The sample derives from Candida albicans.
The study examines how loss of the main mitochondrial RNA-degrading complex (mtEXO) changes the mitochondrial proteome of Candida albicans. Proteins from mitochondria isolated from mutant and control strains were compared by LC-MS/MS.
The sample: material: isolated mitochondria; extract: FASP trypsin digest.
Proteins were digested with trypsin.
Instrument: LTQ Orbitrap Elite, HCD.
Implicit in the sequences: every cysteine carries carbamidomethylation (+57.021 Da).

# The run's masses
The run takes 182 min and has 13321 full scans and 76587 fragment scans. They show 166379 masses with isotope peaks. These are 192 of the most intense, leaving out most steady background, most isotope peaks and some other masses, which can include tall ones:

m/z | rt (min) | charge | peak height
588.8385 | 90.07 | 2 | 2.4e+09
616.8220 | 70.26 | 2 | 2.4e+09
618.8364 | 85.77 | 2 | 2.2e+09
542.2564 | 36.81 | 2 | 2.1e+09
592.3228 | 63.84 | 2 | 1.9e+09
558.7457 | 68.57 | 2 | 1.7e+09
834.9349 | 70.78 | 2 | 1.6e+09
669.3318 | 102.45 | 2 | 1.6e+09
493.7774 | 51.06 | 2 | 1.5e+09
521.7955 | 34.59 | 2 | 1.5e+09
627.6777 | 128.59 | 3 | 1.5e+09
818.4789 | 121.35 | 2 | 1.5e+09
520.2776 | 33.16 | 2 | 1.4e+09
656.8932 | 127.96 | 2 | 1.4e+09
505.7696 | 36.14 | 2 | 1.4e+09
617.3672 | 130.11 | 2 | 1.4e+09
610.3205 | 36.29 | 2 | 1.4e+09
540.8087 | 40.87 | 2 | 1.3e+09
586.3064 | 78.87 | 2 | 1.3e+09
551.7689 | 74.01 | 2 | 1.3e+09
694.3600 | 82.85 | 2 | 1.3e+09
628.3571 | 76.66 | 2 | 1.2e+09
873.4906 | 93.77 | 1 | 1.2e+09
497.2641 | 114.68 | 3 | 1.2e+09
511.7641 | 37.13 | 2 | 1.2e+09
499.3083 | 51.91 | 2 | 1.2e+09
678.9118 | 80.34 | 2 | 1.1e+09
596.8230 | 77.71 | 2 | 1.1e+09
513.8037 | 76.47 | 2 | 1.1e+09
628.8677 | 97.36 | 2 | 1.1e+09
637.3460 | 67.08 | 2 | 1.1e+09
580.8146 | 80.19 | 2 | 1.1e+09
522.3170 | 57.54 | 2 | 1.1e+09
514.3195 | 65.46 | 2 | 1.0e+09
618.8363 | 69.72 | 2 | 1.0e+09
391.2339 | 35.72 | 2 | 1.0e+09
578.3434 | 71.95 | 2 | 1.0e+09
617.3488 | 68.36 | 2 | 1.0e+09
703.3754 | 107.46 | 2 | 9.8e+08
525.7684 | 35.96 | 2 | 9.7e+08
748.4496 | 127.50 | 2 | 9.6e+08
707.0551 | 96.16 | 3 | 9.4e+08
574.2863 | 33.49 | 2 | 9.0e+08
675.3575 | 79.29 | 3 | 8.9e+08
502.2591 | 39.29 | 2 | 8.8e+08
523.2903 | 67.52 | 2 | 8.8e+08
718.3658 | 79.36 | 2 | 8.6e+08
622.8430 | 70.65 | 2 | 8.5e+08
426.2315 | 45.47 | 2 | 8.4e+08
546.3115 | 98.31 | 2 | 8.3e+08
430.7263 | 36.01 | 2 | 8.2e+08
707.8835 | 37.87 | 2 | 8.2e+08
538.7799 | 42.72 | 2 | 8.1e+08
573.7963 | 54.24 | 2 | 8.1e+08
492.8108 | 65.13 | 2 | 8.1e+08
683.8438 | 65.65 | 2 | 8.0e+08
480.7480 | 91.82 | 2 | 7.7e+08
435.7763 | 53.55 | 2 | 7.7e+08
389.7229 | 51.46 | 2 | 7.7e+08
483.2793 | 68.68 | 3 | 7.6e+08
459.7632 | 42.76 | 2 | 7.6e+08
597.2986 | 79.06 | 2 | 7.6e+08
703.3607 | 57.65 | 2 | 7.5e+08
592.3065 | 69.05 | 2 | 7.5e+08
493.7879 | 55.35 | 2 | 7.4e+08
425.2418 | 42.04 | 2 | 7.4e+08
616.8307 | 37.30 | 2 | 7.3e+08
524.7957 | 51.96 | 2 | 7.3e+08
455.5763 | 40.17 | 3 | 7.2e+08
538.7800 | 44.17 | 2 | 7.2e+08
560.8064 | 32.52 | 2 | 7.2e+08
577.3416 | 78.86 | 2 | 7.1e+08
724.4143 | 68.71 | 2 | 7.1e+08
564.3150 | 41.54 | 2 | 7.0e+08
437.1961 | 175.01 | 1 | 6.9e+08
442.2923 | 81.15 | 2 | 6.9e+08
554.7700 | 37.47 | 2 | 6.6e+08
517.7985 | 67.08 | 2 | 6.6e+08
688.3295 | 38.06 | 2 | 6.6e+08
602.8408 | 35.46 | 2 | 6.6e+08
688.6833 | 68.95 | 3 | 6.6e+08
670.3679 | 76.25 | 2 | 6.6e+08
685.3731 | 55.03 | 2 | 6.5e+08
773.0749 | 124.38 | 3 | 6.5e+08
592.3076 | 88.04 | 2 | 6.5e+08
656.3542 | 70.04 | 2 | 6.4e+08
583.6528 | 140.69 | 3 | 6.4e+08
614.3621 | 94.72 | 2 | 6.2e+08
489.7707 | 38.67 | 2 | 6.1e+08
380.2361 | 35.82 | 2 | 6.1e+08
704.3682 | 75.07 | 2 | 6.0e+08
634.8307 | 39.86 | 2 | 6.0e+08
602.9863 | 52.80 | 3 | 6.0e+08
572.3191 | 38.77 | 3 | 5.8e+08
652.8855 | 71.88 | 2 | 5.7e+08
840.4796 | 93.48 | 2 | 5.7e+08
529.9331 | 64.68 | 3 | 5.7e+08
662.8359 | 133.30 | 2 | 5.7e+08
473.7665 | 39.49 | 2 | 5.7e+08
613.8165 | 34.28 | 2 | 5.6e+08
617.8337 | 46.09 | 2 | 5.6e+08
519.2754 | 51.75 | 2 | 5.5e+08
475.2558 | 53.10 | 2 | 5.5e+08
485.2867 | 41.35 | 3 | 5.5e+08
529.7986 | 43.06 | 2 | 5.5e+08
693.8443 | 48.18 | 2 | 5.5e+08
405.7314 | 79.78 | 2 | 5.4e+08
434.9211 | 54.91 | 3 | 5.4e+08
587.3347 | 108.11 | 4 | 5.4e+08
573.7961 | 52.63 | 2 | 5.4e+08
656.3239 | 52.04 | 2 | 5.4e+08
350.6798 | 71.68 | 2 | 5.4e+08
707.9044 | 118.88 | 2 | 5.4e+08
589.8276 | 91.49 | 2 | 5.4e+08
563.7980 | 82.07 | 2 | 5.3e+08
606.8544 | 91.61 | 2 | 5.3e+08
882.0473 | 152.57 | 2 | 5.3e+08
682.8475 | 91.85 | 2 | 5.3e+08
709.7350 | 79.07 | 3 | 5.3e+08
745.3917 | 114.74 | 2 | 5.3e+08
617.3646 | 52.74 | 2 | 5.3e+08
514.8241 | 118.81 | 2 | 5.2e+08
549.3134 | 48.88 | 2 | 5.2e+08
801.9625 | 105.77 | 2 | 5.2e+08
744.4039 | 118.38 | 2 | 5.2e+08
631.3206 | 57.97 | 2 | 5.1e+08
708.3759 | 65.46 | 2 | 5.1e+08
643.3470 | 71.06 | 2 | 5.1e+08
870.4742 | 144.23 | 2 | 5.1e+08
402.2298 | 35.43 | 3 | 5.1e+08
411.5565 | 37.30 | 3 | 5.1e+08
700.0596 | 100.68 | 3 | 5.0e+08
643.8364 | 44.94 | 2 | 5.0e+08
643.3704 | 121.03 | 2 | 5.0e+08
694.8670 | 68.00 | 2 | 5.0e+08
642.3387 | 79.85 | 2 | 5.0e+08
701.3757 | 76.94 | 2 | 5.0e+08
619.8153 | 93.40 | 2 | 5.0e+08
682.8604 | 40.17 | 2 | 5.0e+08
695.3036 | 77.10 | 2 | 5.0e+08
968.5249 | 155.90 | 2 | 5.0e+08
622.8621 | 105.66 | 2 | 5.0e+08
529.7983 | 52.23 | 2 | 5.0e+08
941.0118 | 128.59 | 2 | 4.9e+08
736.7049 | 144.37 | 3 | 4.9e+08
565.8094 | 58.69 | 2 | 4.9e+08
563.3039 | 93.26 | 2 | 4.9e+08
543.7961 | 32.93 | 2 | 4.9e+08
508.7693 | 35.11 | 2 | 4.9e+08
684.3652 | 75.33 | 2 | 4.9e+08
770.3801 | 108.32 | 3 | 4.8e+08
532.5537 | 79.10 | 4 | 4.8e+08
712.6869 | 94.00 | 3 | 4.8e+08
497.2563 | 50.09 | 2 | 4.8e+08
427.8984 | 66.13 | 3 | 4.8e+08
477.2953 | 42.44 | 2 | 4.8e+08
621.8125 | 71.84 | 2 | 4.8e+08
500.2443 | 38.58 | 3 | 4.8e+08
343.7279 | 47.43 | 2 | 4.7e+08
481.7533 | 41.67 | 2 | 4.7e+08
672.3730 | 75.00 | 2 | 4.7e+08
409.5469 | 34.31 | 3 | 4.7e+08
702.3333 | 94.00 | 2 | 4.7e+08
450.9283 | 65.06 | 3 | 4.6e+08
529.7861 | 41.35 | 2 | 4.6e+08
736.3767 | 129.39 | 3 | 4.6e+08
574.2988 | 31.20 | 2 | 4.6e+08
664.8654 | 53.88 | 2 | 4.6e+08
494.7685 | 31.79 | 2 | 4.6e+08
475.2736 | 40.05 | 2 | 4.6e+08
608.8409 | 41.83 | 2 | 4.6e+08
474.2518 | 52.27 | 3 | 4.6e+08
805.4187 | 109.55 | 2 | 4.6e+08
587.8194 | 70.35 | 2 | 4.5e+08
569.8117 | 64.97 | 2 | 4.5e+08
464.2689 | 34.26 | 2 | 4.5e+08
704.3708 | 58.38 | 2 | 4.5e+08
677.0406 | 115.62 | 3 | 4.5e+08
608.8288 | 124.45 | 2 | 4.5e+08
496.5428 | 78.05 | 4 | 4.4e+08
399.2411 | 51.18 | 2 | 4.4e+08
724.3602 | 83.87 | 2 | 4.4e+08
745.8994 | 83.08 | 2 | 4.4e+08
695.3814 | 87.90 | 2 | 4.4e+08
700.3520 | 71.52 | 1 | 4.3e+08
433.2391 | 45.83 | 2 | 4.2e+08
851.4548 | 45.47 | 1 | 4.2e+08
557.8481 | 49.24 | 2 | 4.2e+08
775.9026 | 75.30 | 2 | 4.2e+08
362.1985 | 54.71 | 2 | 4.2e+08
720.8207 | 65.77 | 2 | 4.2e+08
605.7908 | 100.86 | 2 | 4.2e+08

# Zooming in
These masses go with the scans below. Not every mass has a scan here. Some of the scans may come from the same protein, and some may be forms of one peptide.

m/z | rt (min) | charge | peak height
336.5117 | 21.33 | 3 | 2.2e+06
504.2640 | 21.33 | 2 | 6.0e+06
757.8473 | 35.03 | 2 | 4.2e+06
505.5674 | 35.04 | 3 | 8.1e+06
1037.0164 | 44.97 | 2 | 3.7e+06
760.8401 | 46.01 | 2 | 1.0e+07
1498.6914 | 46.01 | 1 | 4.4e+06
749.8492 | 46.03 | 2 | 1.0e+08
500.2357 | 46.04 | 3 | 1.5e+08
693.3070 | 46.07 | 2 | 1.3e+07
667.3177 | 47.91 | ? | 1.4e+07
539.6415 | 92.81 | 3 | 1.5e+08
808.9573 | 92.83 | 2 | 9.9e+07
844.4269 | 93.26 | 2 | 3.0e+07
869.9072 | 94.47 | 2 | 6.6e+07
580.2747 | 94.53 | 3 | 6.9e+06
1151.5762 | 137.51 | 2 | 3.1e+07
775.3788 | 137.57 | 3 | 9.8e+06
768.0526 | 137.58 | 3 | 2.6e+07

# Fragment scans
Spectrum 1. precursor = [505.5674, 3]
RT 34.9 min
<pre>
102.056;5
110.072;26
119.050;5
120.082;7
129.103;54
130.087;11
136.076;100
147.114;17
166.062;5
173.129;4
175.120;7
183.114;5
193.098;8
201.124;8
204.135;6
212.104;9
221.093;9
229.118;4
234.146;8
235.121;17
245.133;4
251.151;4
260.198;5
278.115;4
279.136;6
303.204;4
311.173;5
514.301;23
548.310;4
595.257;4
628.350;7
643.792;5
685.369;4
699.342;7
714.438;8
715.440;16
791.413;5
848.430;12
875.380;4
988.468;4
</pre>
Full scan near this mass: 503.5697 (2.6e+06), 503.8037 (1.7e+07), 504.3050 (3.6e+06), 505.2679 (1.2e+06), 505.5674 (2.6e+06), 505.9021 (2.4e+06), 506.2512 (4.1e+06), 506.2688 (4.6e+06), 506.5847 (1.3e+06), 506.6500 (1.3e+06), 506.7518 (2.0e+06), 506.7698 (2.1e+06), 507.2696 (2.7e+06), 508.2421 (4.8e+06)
Proposed sequence: IDPHLADDEQM(ox)SK 0.90
Ions assigned: 102.06 is immonium E, 110.07 is immonium H, 129.10 is y1-H2O, 130.09 is y1-NH3, 147.11 is y1, 201.12 is a2, 229.12 is b2, 234.15 is y2, 643.79 is y11²⁺, 875.38 is y8-CH4SO, 988.47 is y9-CH4SO
Another precursor seems to contribute: YGYNPNVGK, 2+, precursor 506.25. Ions: 204.14 is y2, 221.09 is b2, 303.20 is y3, 514.30 is y5, 595.26 is b5, 791.41 is y7, 848.43 is y8

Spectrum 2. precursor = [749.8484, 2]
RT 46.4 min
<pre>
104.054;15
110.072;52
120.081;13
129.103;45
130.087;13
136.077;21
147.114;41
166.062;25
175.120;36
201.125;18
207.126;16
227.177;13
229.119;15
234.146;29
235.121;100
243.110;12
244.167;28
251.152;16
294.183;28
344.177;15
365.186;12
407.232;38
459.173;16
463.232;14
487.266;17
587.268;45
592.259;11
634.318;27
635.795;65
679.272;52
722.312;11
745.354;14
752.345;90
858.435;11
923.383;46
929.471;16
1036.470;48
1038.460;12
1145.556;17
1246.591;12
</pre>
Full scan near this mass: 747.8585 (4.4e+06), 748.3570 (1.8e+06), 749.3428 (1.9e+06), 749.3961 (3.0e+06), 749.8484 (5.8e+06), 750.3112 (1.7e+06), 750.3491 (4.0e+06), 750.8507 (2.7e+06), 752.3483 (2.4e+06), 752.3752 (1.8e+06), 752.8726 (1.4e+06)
Compared with scan 1, this peptide measures about 16.00 Da lighter. Recurring here: scan 1's b2, y1 and y2. Shifted by that mass, divided by the ion's charge: that scan's y11²⁺ to 635.80.
Proposed sequence: IDPHLADDEQMSK 0.99
Ions assigned: 104.05 is immonium M, 110.07 is immonium H, 129.10 is y1-H2O, 130.09 is y1-NH3, 147.11 is y1, 201.13 is a2, 229.12 is b2, 234.15 is y2, 365.19 is y3, 463.23 is b4, 587.27 is y10²⁺, 635.80 is y11²⁺, 923.38 is y8, 1036.47 is y9

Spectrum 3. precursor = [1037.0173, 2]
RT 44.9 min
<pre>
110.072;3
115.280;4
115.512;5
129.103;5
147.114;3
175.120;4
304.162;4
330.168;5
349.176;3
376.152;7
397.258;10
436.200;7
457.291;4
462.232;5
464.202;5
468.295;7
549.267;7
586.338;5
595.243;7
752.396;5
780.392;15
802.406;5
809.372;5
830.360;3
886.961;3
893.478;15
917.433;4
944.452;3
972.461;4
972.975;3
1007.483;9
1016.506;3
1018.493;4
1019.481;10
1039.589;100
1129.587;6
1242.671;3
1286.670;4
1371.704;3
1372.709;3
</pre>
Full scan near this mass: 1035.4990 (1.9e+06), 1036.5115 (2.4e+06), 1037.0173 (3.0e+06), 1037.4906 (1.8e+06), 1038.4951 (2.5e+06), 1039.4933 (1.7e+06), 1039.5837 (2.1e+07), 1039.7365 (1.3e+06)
Proposed sequence: SPDGSEKEIIVDTDEGPRK via the M+1 peak 0.90
Ions assigned: 129.10 is y1-H2O, 147.11 is y1, 457.29 is y4, 586.34 is y5, 802.41 is y7, 830.36 is b8, 886.96 is y16²⁺, 917.43 is y8, 944.45 is y17²⁺, 1016.51 is y9, 1129.59 is y10, 1242.67 is y11, 1371.70 is y12, 1372.71 is y12 M+1

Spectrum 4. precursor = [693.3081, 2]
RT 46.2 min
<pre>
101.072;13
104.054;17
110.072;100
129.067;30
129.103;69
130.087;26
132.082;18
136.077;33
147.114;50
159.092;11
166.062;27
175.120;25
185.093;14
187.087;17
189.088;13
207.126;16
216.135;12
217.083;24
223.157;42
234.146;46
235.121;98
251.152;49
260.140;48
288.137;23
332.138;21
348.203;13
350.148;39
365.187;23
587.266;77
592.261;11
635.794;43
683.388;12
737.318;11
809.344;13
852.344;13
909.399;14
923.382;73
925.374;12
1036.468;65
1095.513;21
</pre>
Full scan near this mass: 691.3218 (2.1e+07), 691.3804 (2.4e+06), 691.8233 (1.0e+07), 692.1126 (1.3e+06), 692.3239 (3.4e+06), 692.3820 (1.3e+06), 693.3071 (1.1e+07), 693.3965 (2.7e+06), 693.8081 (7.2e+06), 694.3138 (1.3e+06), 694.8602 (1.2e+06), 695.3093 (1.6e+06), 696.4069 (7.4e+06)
Compared with scan 2, the neutral mass is about 113.08 Da lighter. The peaks in common include that scan's y1, y2, y3, y8, y9, y10²⁺ and y11²⁺. Shifted by that mass: scan 2's b4 to 350.15 (b3 here).
Proposed sequence: DPHLADDEQMSK 0.99
Ions assigned: 101.07 is immonium Q, 104.05 is immonium M, 110.07 is immonium H, 129.10 is y1-H2O, 130.09 is y1-NH3, 147.11 is y1, 185.09 is a2, 207.13 is internal PH-CO, 216.14 is y2-H2O, 223.16 is internal HL-CO, 234.15 is y2, 235.12 is internal PH, 251.15 is internal HL, 332.14 is b3-H2O, 348.20 is internal PHL, 350.15 is b3, 365.19 is y3, 587.27 is y10²⁺, 635.79 is y11²⁺, 737.32 is y6, 852.34 is y7, 923.38 is y8, 1036.47 is y9

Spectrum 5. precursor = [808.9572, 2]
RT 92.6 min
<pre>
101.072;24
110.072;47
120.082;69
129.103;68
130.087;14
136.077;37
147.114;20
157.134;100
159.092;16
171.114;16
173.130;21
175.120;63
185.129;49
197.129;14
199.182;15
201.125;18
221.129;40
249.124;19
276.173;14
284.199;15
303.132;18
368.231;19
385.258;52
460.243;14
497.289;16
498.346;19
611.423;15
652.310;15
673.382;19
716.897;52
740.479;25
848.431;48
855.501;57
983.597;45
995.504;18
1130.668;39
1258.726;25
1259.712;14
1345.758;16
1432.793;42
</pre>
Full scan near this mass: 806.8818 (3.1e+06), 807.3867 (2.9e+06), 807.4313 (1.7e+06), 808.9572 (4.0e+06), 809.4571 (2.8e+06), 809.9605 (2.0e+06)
Proposed sequence: AISSGAFKDEILPIR 0.99
Ions assigned: 120.08 is immonium F, 157.13 is a2, 173.13 is internal IS-CO, 175.12 is y1, 185.13 is b2, 201.13 is internal IS, 276.17 is internal FK, 303.13 is internal SSGA, 368.23 is y3-NH3, 385.26 is y3, 498.35 is y4, 611.42 is y5, 673.38 is y12²⁺, 716.90 is y13²⁺, 740.48 is y6, 855.50 is y7, 983.60 is y8, 1130.67 is y9, 1258.73 is y11, 1345.76 is y12, 1432.79 is y13

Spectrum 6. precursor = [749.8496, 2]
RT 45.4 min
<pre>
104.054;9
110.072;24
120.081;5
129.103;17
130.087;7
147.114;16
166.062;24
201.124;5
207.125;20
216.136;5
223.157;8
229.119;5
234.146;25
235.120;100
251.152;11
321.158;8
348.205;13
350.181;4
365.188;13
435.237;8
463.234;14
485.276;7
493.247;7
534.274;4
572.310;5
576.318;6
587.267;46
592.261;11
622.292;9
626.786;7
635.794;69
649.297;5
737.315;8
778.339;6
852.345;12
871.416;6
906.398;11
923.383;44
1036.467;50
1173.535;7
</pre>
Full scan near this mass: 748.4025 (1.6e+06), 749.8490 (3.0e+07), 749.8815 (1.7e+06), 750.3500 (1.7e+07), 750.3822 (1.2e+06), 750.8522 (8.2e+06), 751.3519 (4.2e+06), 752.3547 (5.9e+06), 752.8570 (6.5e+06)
The same precursor as scan 2. Recurring here: that scan's b4, y1, y2, y3, y8, y9, y10²⁺ and y11²⁺.
Proposed sequence: IDPHLADDEQMSK 0.99
Ions assigned: 104.05 is immonium M, 110.07 is immonium H, 129.10 is y1-H2O, 130.09 is y1-NH3, 147.11 is y1, 201.12 is a2, 207.13 is internal PH-CO, 216.14 is y2-H2O, 223.16 is internal HL-CO, 229.12 is b2, 234.15 is y2, 235.12 is internal PH, 251.15 is internal HL, 348.21 is internal PHL, 365.19 is y3, 435.24 is a4, 463.23 is b4, 493.25 is y4, 534.27 is internal PHLAD, 576.32 is b5, 587.27 is y10²⁺, 622.29 is y5, 626.79 is y11-H2O²⁺, 635.79 is y11²⁺, 649.30 is internal PHLADD, 737.32 is y6, 852.35 is y7, 923.38 is y8, 1036.47 is y9, 1173.54 is y10

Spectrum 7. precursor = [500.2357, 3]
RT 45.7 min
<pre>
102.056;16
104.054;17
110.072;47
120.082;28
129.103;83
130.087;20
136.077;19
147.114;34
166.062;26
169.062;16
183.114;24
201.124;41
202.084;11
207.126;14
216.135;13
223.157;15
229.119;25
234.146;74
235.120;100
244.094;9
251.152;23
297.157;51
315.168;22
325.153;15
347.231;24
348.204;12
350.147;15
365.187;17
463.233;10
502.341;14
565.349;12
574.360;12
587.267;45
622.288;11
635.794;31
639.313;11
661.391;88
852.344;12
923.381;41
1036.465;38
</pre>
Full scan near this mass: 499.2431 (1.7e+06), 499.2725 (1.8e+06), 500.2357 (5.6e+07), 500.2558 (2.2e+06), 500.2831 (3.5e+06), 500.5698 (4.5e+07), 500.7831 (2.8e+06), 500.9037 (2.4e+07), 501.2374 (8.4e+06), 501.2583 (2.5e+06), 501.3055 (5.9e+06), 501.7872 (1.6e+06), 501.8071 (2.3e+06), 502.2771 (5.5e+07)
The same neutral mass as scan 6, at another charge and at about the same time. The peaks in common include that scan's y2, y3, y5, y7, y8, y9, y10²⁺ and y11²⁺.
Proposed sequence: IDPHLADDEQMSK 0.99
Ions assigned: 102.06 is immonium E, 104.05 is immonium M, 110.07 is immonium H, 129.10 is y1-H2O, 130.09 is y1-NH3, 147.11 is y1, 201.12 is a2, 207.13 is internal PH-CO, 216.14 is y2-H2O, 223.16 is internal HL-CO, 229.12 is b2, 234.15 is y2, 235.12 is internal PH, 251.15 is internal HL, 348.20 is internal PHL, 350.15 is internal DPH, 365.19 is y3, 463.23 is b4, 587.27 is y10²⁺, 622.29 is y5, 635.79 is y11²⁺, 852.34 is y7, 923.38 is y8, 1036.47 is y9

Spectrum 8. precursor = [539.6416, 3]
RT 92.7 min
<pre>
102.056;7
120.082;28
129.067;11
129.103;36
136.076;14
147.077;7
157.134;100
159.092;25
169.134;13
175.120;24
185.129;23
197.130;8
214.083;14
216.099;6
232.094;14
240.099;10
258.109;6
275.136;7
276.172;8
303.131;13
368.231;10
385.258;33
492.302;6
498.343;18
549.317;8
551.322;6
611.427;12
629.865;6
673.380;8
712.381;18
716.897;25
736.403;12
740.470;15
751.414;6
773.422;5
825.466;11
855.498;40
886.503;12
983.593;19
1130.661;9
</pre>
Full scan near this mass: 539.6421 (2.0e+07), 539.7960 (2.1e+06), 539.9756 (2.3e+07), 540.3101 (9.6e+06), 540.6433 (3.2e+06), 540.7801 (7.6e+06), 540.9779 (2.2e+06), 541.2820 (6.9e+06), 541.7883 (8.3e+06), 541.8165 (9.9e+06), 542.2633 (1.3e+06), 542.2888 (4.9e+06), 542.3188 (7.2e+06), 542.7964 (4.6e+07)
The same neutral mass as scan 5, in a different charge state and at about the same time. The peaks in common include that scan's y4, y5, y6, y7, y8, y9, y12²⁺ and y13²⁺.
Proposed sequence: AISSGAFKDEILPIR 0.99
Ions assigned: 102.06 is immonium E, 120.08 is immonium F, 129.07 is internal GA, 157.13 is a2, 175.12 is y1, 185.13 is b2, 214.08 is internal SSG-H2O, 216.10 is internal SGA, 232.09 is internal SSG, 276.17 is internal FK, 303.13 is internal SSGA, 368.23 is y3-NH3, 385.26 is y3, 492.30 is y8²⁺, 498.34 is y4, 611.43 is y5, 629.87 is y11²⁺, 673.38 is y12²⁺, 716.90 is y13²⁺, 740.47 is y6, 855.50 is y7, 983.59 is y8, 1130.66 is y9

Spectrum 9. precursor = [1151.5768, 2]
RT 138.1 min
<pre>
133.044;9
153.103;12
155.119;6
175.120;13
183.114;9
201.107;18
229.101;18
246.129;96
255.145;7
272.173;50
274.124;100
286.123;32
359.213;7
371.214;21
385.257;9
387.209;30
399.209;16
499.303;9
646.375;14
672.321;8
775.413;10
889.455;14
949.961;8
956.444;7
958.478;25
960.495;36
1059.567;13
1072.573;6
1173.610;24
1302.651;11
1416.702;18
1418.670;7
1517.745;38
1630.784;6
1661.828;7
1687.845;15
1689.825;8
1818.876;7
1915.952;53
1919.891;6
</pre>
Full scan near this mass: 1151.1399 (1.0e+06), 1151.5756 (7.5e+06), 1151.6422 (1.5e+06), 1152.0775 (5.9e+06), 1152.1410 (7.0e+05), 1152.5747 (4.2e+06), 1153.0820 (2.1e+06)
Proposed sequence: CLIPMGITNENVANEFNIPR 0.99
Ions assigned: 133.04 is a1, 175.12 is y1, 201.11 is internal PM-CO, 229.10 is internal PM, 246.13 is a2, 255.15 is y2-NH3, 272.17 is y2, 274.12 is b2, 286.12 is internal PMG, 359.21 is a3, 385.26 is y3, 387.21 is b3, 399.21 is internal IPMG, 499.30 is y4, 646.38 is y5, 672.32 is b6, 775.41 is y6, 889.46 is y7, 949.96 is y17-NH3²⁺, 958.48 is y17²⁺, 960.50 is y8, 1059.57 is y9, 1173.61 is y10, 1302.65 is y11, 1416.70 is y12, 1517.75 is y13, 1687.85 is y15, 1818.88 is y16, 1915.95 is y17

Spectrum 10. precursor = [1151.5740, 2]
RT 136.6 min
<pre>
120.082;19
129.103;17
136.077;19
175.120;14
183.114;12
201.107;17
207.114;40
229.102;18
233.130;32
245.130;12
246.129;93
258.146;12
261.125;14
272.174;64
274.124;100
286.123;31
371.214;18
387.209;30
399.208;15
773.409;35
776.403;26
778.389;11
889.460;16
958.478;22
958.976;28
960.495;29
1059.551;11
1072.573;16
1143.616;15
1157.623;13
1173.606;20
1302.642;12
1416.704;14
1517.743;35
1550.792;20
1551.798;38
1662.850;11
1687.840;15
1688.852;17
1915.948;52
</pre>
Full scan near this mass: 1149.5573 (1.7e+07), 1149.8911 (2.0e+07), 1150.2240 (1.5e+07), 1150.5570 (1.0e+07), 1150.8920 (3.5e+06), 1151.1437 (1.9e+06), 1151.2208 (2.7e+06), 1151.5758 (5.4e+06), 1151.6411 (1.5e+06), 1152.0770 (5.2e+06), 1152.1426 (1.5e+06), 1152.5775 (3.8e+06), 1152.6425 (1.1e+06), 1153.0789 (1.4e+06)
Same precursor as scan 9, but 2 min earlier. The peaks in common include that scan's y8, y10, y11, y12, y13, y15, y17 and y17²⁺.
Proposed sequence: CLIPMGITNENVANEFNIPR 0.99
Ions assigned: 120.08 is immonium F, 175.12 is y1, 201.11 is internal PM-CO, 229.10 is internal PM, 246.13 is a2, 272.17 is y2, 274.12 is b2, 286.12 is internal PMG, 387.21 is b3, 399.21 is internal IPMG, 889.46 is y7, 958.48 is y17²⁺, 958.98 is y17²⁺ M+1, 960.50 is y8, 1173.61 is y10, 1302.64 is y11, 1416.70 is y12, 1517.74 is y13, 1687.84 is y15, 1688.85 is y15 M+1, 1915.95 is y17

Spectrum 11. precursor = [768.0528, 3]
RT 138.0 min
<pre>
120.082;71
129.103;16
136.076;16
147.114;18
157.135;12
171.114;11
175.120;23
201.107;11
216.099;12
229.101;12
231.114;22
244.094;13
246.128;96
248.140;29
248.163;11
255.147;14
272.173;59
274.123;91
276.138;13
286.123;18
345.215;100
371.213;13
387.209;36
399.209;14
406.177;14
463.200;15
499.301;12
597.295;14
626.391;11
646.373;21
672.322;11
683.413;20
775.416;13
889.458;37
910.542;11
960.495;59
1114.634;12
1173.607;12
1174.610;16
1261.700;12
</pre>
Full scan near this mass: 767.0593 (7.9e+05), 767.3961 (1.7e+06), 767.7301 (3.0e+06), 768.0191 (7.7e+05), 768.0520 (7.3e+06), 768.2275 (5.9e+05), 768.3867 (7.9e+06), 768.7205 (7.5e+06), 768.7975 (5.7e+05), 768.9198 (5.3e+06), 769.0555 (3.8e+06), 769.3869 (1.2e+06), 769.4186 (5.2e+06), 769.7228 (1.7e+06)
The same neutral mass as scan 9, in a different charge state and at about the same time. Shared peaks include scan 9's y1, y2, y4, y5, y6, y7, y8 and y10.
Proposed sequence: CLIPMGITNENVANEFNIPR 0.99
Ions assigned: 120.08 is immonium F, 171.11 is internal GI, 175.12 is y1, 201.11 is internal PM-CO, 216.10 is internal TN, 229.10 is internal PM, 244.09 is internal NE, 246.13 is a2, 255.15 is y2-NH3, 272.17 is y2, 274.12 is b2, 286.12 is internal PMG, 387.21 is b3, 399.21 is internal IPMG, 499.30 is y4, 597.30 is b5-H2O, 646.37 is y5, 672.32 is b6, 775.42 is y6, 889.46 is y7, 960.50 is y8, 1173.61 is y10, 1174.61 is y10 M+1
Another precursor seems to contribute: QFFGFNLGPAIPTK, 2+, precursor 768.92. Ions: 147.11 is y1, 248.16 is y2, 276.14 is b2, 345.22 is y3, 626.39 is y6, 683.41 is y7, 910.54 is y9, 1114.63 is y11, 1261.70 is y12

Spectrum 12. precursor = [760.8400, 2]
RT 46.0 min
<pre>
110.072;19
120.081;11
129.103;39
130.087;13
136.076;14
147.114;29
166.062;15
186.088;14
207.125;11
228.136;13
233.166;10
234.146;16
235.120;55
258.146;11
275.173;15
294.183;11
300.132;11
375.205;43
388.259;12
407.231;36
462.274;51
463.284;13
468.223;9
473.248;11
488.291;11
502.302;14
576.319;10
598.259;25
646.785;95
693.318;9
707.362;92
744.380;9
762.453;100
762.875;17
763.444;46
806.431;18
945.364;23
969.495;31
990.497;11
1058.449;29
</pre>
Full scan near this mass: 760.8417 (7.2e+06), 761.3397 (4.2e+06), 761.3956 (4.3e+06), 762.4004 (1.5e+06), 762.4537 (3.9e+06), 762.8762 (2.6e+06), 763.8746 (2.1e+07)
Relative to scan 7, the neutral mass is about 21.98 Da heavier. Shared peaks include scan 7's y1 and y2. Moved by the same mass, divided by the ion's charge: scan 7's y8 to 945.36, y9 to 1058.45, y10²⁺ to 598.26, y11²⁺ to 646.79.
Proposed sequence: IDPHLADDEQMSK and a sodium ion in place of a proton (+21.982 Da), position not fixed by the fragments 0.90
Ions assigned: 110.07 is immonium H, 129.10 is y1-H2O, 130.09 is y1-NH3, 147.11 is y1, 234.15 is y2, 576.32 is b5, 598.26 is y10²⁺, 646.79 is y11²⁺, 945.36 is y8, 1058.45 is y9

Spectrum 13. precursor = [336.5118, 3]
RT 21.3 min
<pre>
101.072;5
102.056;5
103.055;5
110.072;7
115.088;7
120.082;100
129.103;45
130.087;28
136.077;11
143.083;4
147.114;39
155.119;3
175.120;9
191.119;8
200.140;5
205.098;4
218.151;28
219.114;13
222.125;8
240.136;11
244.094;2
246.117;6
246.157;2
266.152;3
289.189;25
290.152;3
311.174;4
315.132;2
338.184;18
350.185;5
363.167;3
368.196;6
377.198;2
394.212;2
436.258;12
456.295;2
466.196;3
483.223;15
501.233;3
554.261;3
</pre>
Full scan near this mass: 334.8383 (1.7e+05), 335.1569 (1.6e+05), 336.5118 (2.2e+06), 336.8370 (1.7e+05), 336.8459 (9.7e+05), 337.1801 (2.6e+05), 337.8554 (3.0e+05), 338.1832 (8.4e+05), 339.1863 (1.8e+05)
Proposed sequence: EKQDAFAAK 0.99
Ions assigned: 101.07 is immonium Q, 102.06 is a1, 115.09 is internal AA-CO, 120.08 is immonium F, 129.10 is y1-H2O, 130.09 is y1-NH3, 143.08 is internal AA, 147.11 is y1, 191.12 is internal AF-CO, 200.14 is y2-H2O, 218.15 is y2, 219.11 is internal AF, 240.14 is b2-H2O, 244.09 is internal QD, 289.19 is y3, 290.15 is internal AFA, 315.13 is internal QDA, 368.20 is b3-H2O, 436.26 is y4, 483.22 is b4-H2O, 501.23 is b4, 554.26 is b5-H2O

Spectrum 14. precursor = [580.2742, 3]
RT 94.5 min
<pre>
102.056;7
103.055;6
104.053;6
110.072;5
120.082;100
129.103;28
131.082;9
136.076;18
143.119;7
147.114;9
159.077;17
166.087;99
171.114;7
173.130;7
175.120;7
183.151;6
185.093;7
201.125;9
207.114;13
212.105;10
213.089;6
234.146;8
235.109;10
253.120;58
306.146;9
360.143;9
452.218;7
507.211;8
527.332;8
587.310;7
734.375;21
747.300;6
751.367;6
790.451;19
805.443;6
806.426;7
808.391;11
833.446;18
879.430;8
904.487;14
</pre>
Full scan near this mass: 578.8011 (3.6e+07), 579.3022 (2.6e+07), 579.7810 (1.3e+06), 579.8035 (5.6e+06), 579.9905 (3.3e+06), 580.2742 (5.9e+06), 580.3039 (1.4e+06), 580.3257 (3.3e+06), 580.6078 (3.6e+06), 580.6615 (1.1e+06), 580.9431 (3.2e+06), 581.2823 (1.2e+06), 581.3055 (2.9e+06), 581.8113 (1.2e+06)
Proposed sequence: TGEIECGLAGGIESMSK 0.90
Ions assigned: 102.06 is immonium E, 104.05 is immonium M, 129.10 is y1-H2O, 131.08 is a2, 147.11 is y1, 159.08 is b2, 234.15 is y2, 452.22 is y4, 747.30 is b7, 751.37 is y7, 808.39 is y8, 879.43 is y9

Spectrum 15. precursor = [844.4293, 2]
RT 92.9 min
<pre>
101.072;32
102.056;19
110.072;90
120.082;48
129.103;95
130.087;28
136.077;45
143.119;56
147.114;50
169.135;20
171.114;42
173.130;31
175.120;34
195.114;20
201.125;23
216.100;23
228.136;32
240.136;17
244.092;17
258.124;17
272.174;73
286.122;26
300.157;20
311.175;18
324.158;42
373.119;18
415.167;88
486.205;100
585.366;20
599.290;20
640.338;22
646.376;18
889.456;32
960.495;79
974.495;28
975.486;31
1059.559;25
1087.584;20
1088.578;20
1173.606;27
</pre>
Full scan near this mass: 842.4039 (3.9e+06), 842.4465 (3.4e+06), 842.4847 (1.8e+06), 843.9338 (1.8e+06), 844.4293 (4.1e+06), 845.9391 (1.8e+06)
Compared with scan 10, this peptide measures about 614.29 Da lighter. Shared peaks include that scan's y1, y2, y7, y8 and y10.
Proposed sequence: GITNENVANEFNIPR 0.99
Ions assigned: 102.06 is immonium E, 120.08 is immonium F, 143.12 is a2, 171.11 is b2, 175.12 is y1, 272.17 is y2, 646.38 is y5, 889.46 is y7, 960.50 is y8, 1059.56 is y9, 1173.61 is y10

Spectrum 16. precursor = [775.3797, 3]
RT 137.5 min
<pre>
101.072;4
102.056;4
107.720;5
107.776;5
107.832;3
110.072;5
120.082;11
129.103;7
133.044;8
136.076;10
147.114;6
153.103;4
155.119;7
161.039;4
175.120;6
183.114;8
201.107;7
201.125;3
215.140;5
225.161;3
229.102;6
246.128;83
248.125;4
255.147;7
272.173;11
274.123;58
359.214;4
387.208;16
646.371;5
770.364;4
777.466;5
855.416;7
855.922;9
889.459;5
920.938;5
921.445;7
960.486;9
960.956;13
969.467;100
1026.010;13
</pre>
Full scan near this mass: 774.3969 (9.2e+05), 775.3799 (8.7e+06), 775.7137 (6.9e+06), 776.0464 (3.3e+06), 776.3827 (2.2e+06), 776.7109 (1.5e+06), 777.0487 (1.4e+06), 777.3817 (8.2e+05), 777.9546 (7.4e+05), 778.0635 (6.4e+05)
Relative to scan 9, this peptide measures about 21.98 Da heavier. Shared peaks include scan 9's b2, b3, y1, y2, y5 and y7. Moved by the same mass, divided by the ion's charge: scan 9's y17²⁺ to 969.47.
Proposed sequence: CLIPMGITNENVANEFNIPR and a sodium ion in place of a proton (+21.982 Da), position not fixed by the fragments 0.90
Ions assigned: 102.06 is immonium E, 120.08 is immonium F, 133.04 is a1, 175.12 is y1, 201.11 is internal PM-CO, 215.14 is internal IT, 229.10 is internal PM, 246.13 is a2, 255.15 is y2-NH3, 272.17 is y2, 274.12 is b2, 359.21 is a3, 387.21 is b3, 646.37 is y5, 770.36 is y13²⁺, 855.42 is y15²⁺, 855.92 is y15²⁺ M+1, 889.46 is y7, 920.94 is y16²⁺, 921.45 is y16²⁺ M+1, 960.96 is y17-NH3²⁺, 969.47 is y17²⁺, 1026.01 is y18²⁺

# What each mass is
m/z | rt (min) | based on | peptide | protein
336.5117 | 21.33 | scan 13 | EKQDAFAAK | POT1
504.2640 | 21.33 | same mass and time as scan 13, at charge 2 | EKQDAFAAK | POT1
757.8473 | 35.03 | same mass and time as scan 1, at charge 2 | IDPHLADDEQM(ox)SK | POT1
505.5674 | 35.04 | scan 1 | IDPHLADDEQM(ox)SK | POT1
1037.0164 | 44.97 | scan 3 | SPDGSEKEIIVDTDEGPRK via the M+1 peak | POT1
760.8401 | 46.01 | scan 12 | IDPHLADDEQMSK, carrying a sodium ion in place of a proton (+21.982 Da) at an undetermined site | POT1
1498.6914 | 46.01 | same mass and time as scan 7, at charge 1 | IDPHLADDEQMSK | POT1
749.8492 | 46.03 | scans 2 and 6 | IDPHLADDEQMSK | POT1
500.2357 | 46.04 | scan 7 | IDPHLADDEQMSK | POT1
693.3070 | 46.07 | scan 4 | DPHLADDEQMSK | POT1
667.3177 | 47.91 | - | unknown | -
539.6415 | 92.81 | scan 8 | AISSGAFKDEILPIR | POT1
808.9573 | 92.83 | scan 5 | AISSGAFKDEILPIR | POT1
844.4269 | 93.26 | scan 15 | GITNENVANEFNIPR | POT1
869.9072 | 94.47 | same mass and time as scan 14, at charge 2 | TGEIECGLAGGIESMSK | POT1
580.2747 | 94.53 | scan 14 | TGEIECGLAGGIESMSK | POT1
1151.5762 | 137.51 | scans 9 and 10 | CLIPMGITNENVANEFNIPR | POT1
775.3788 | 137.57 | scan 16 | CLIPMGITNENVANEFNIPR, carrying a sodium ion in place of a proton (+21.982 Da) at an undetermined site | POT1
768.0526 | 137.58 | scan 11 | CLIPMGITNENVANEFNIPR | POT1

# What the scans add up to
- Scans 1, 2, 3, 4, 5, 6, 7, 8, 9, 10, 11, 12, 13, 14, 15 and 16: 8 peptides of acetyl-CoA C-acyltransferase (POT1, A0A1D8PRL6). These scans cover residues 128-144, 155-196, 204-218 and 223-241 of its 408 residues.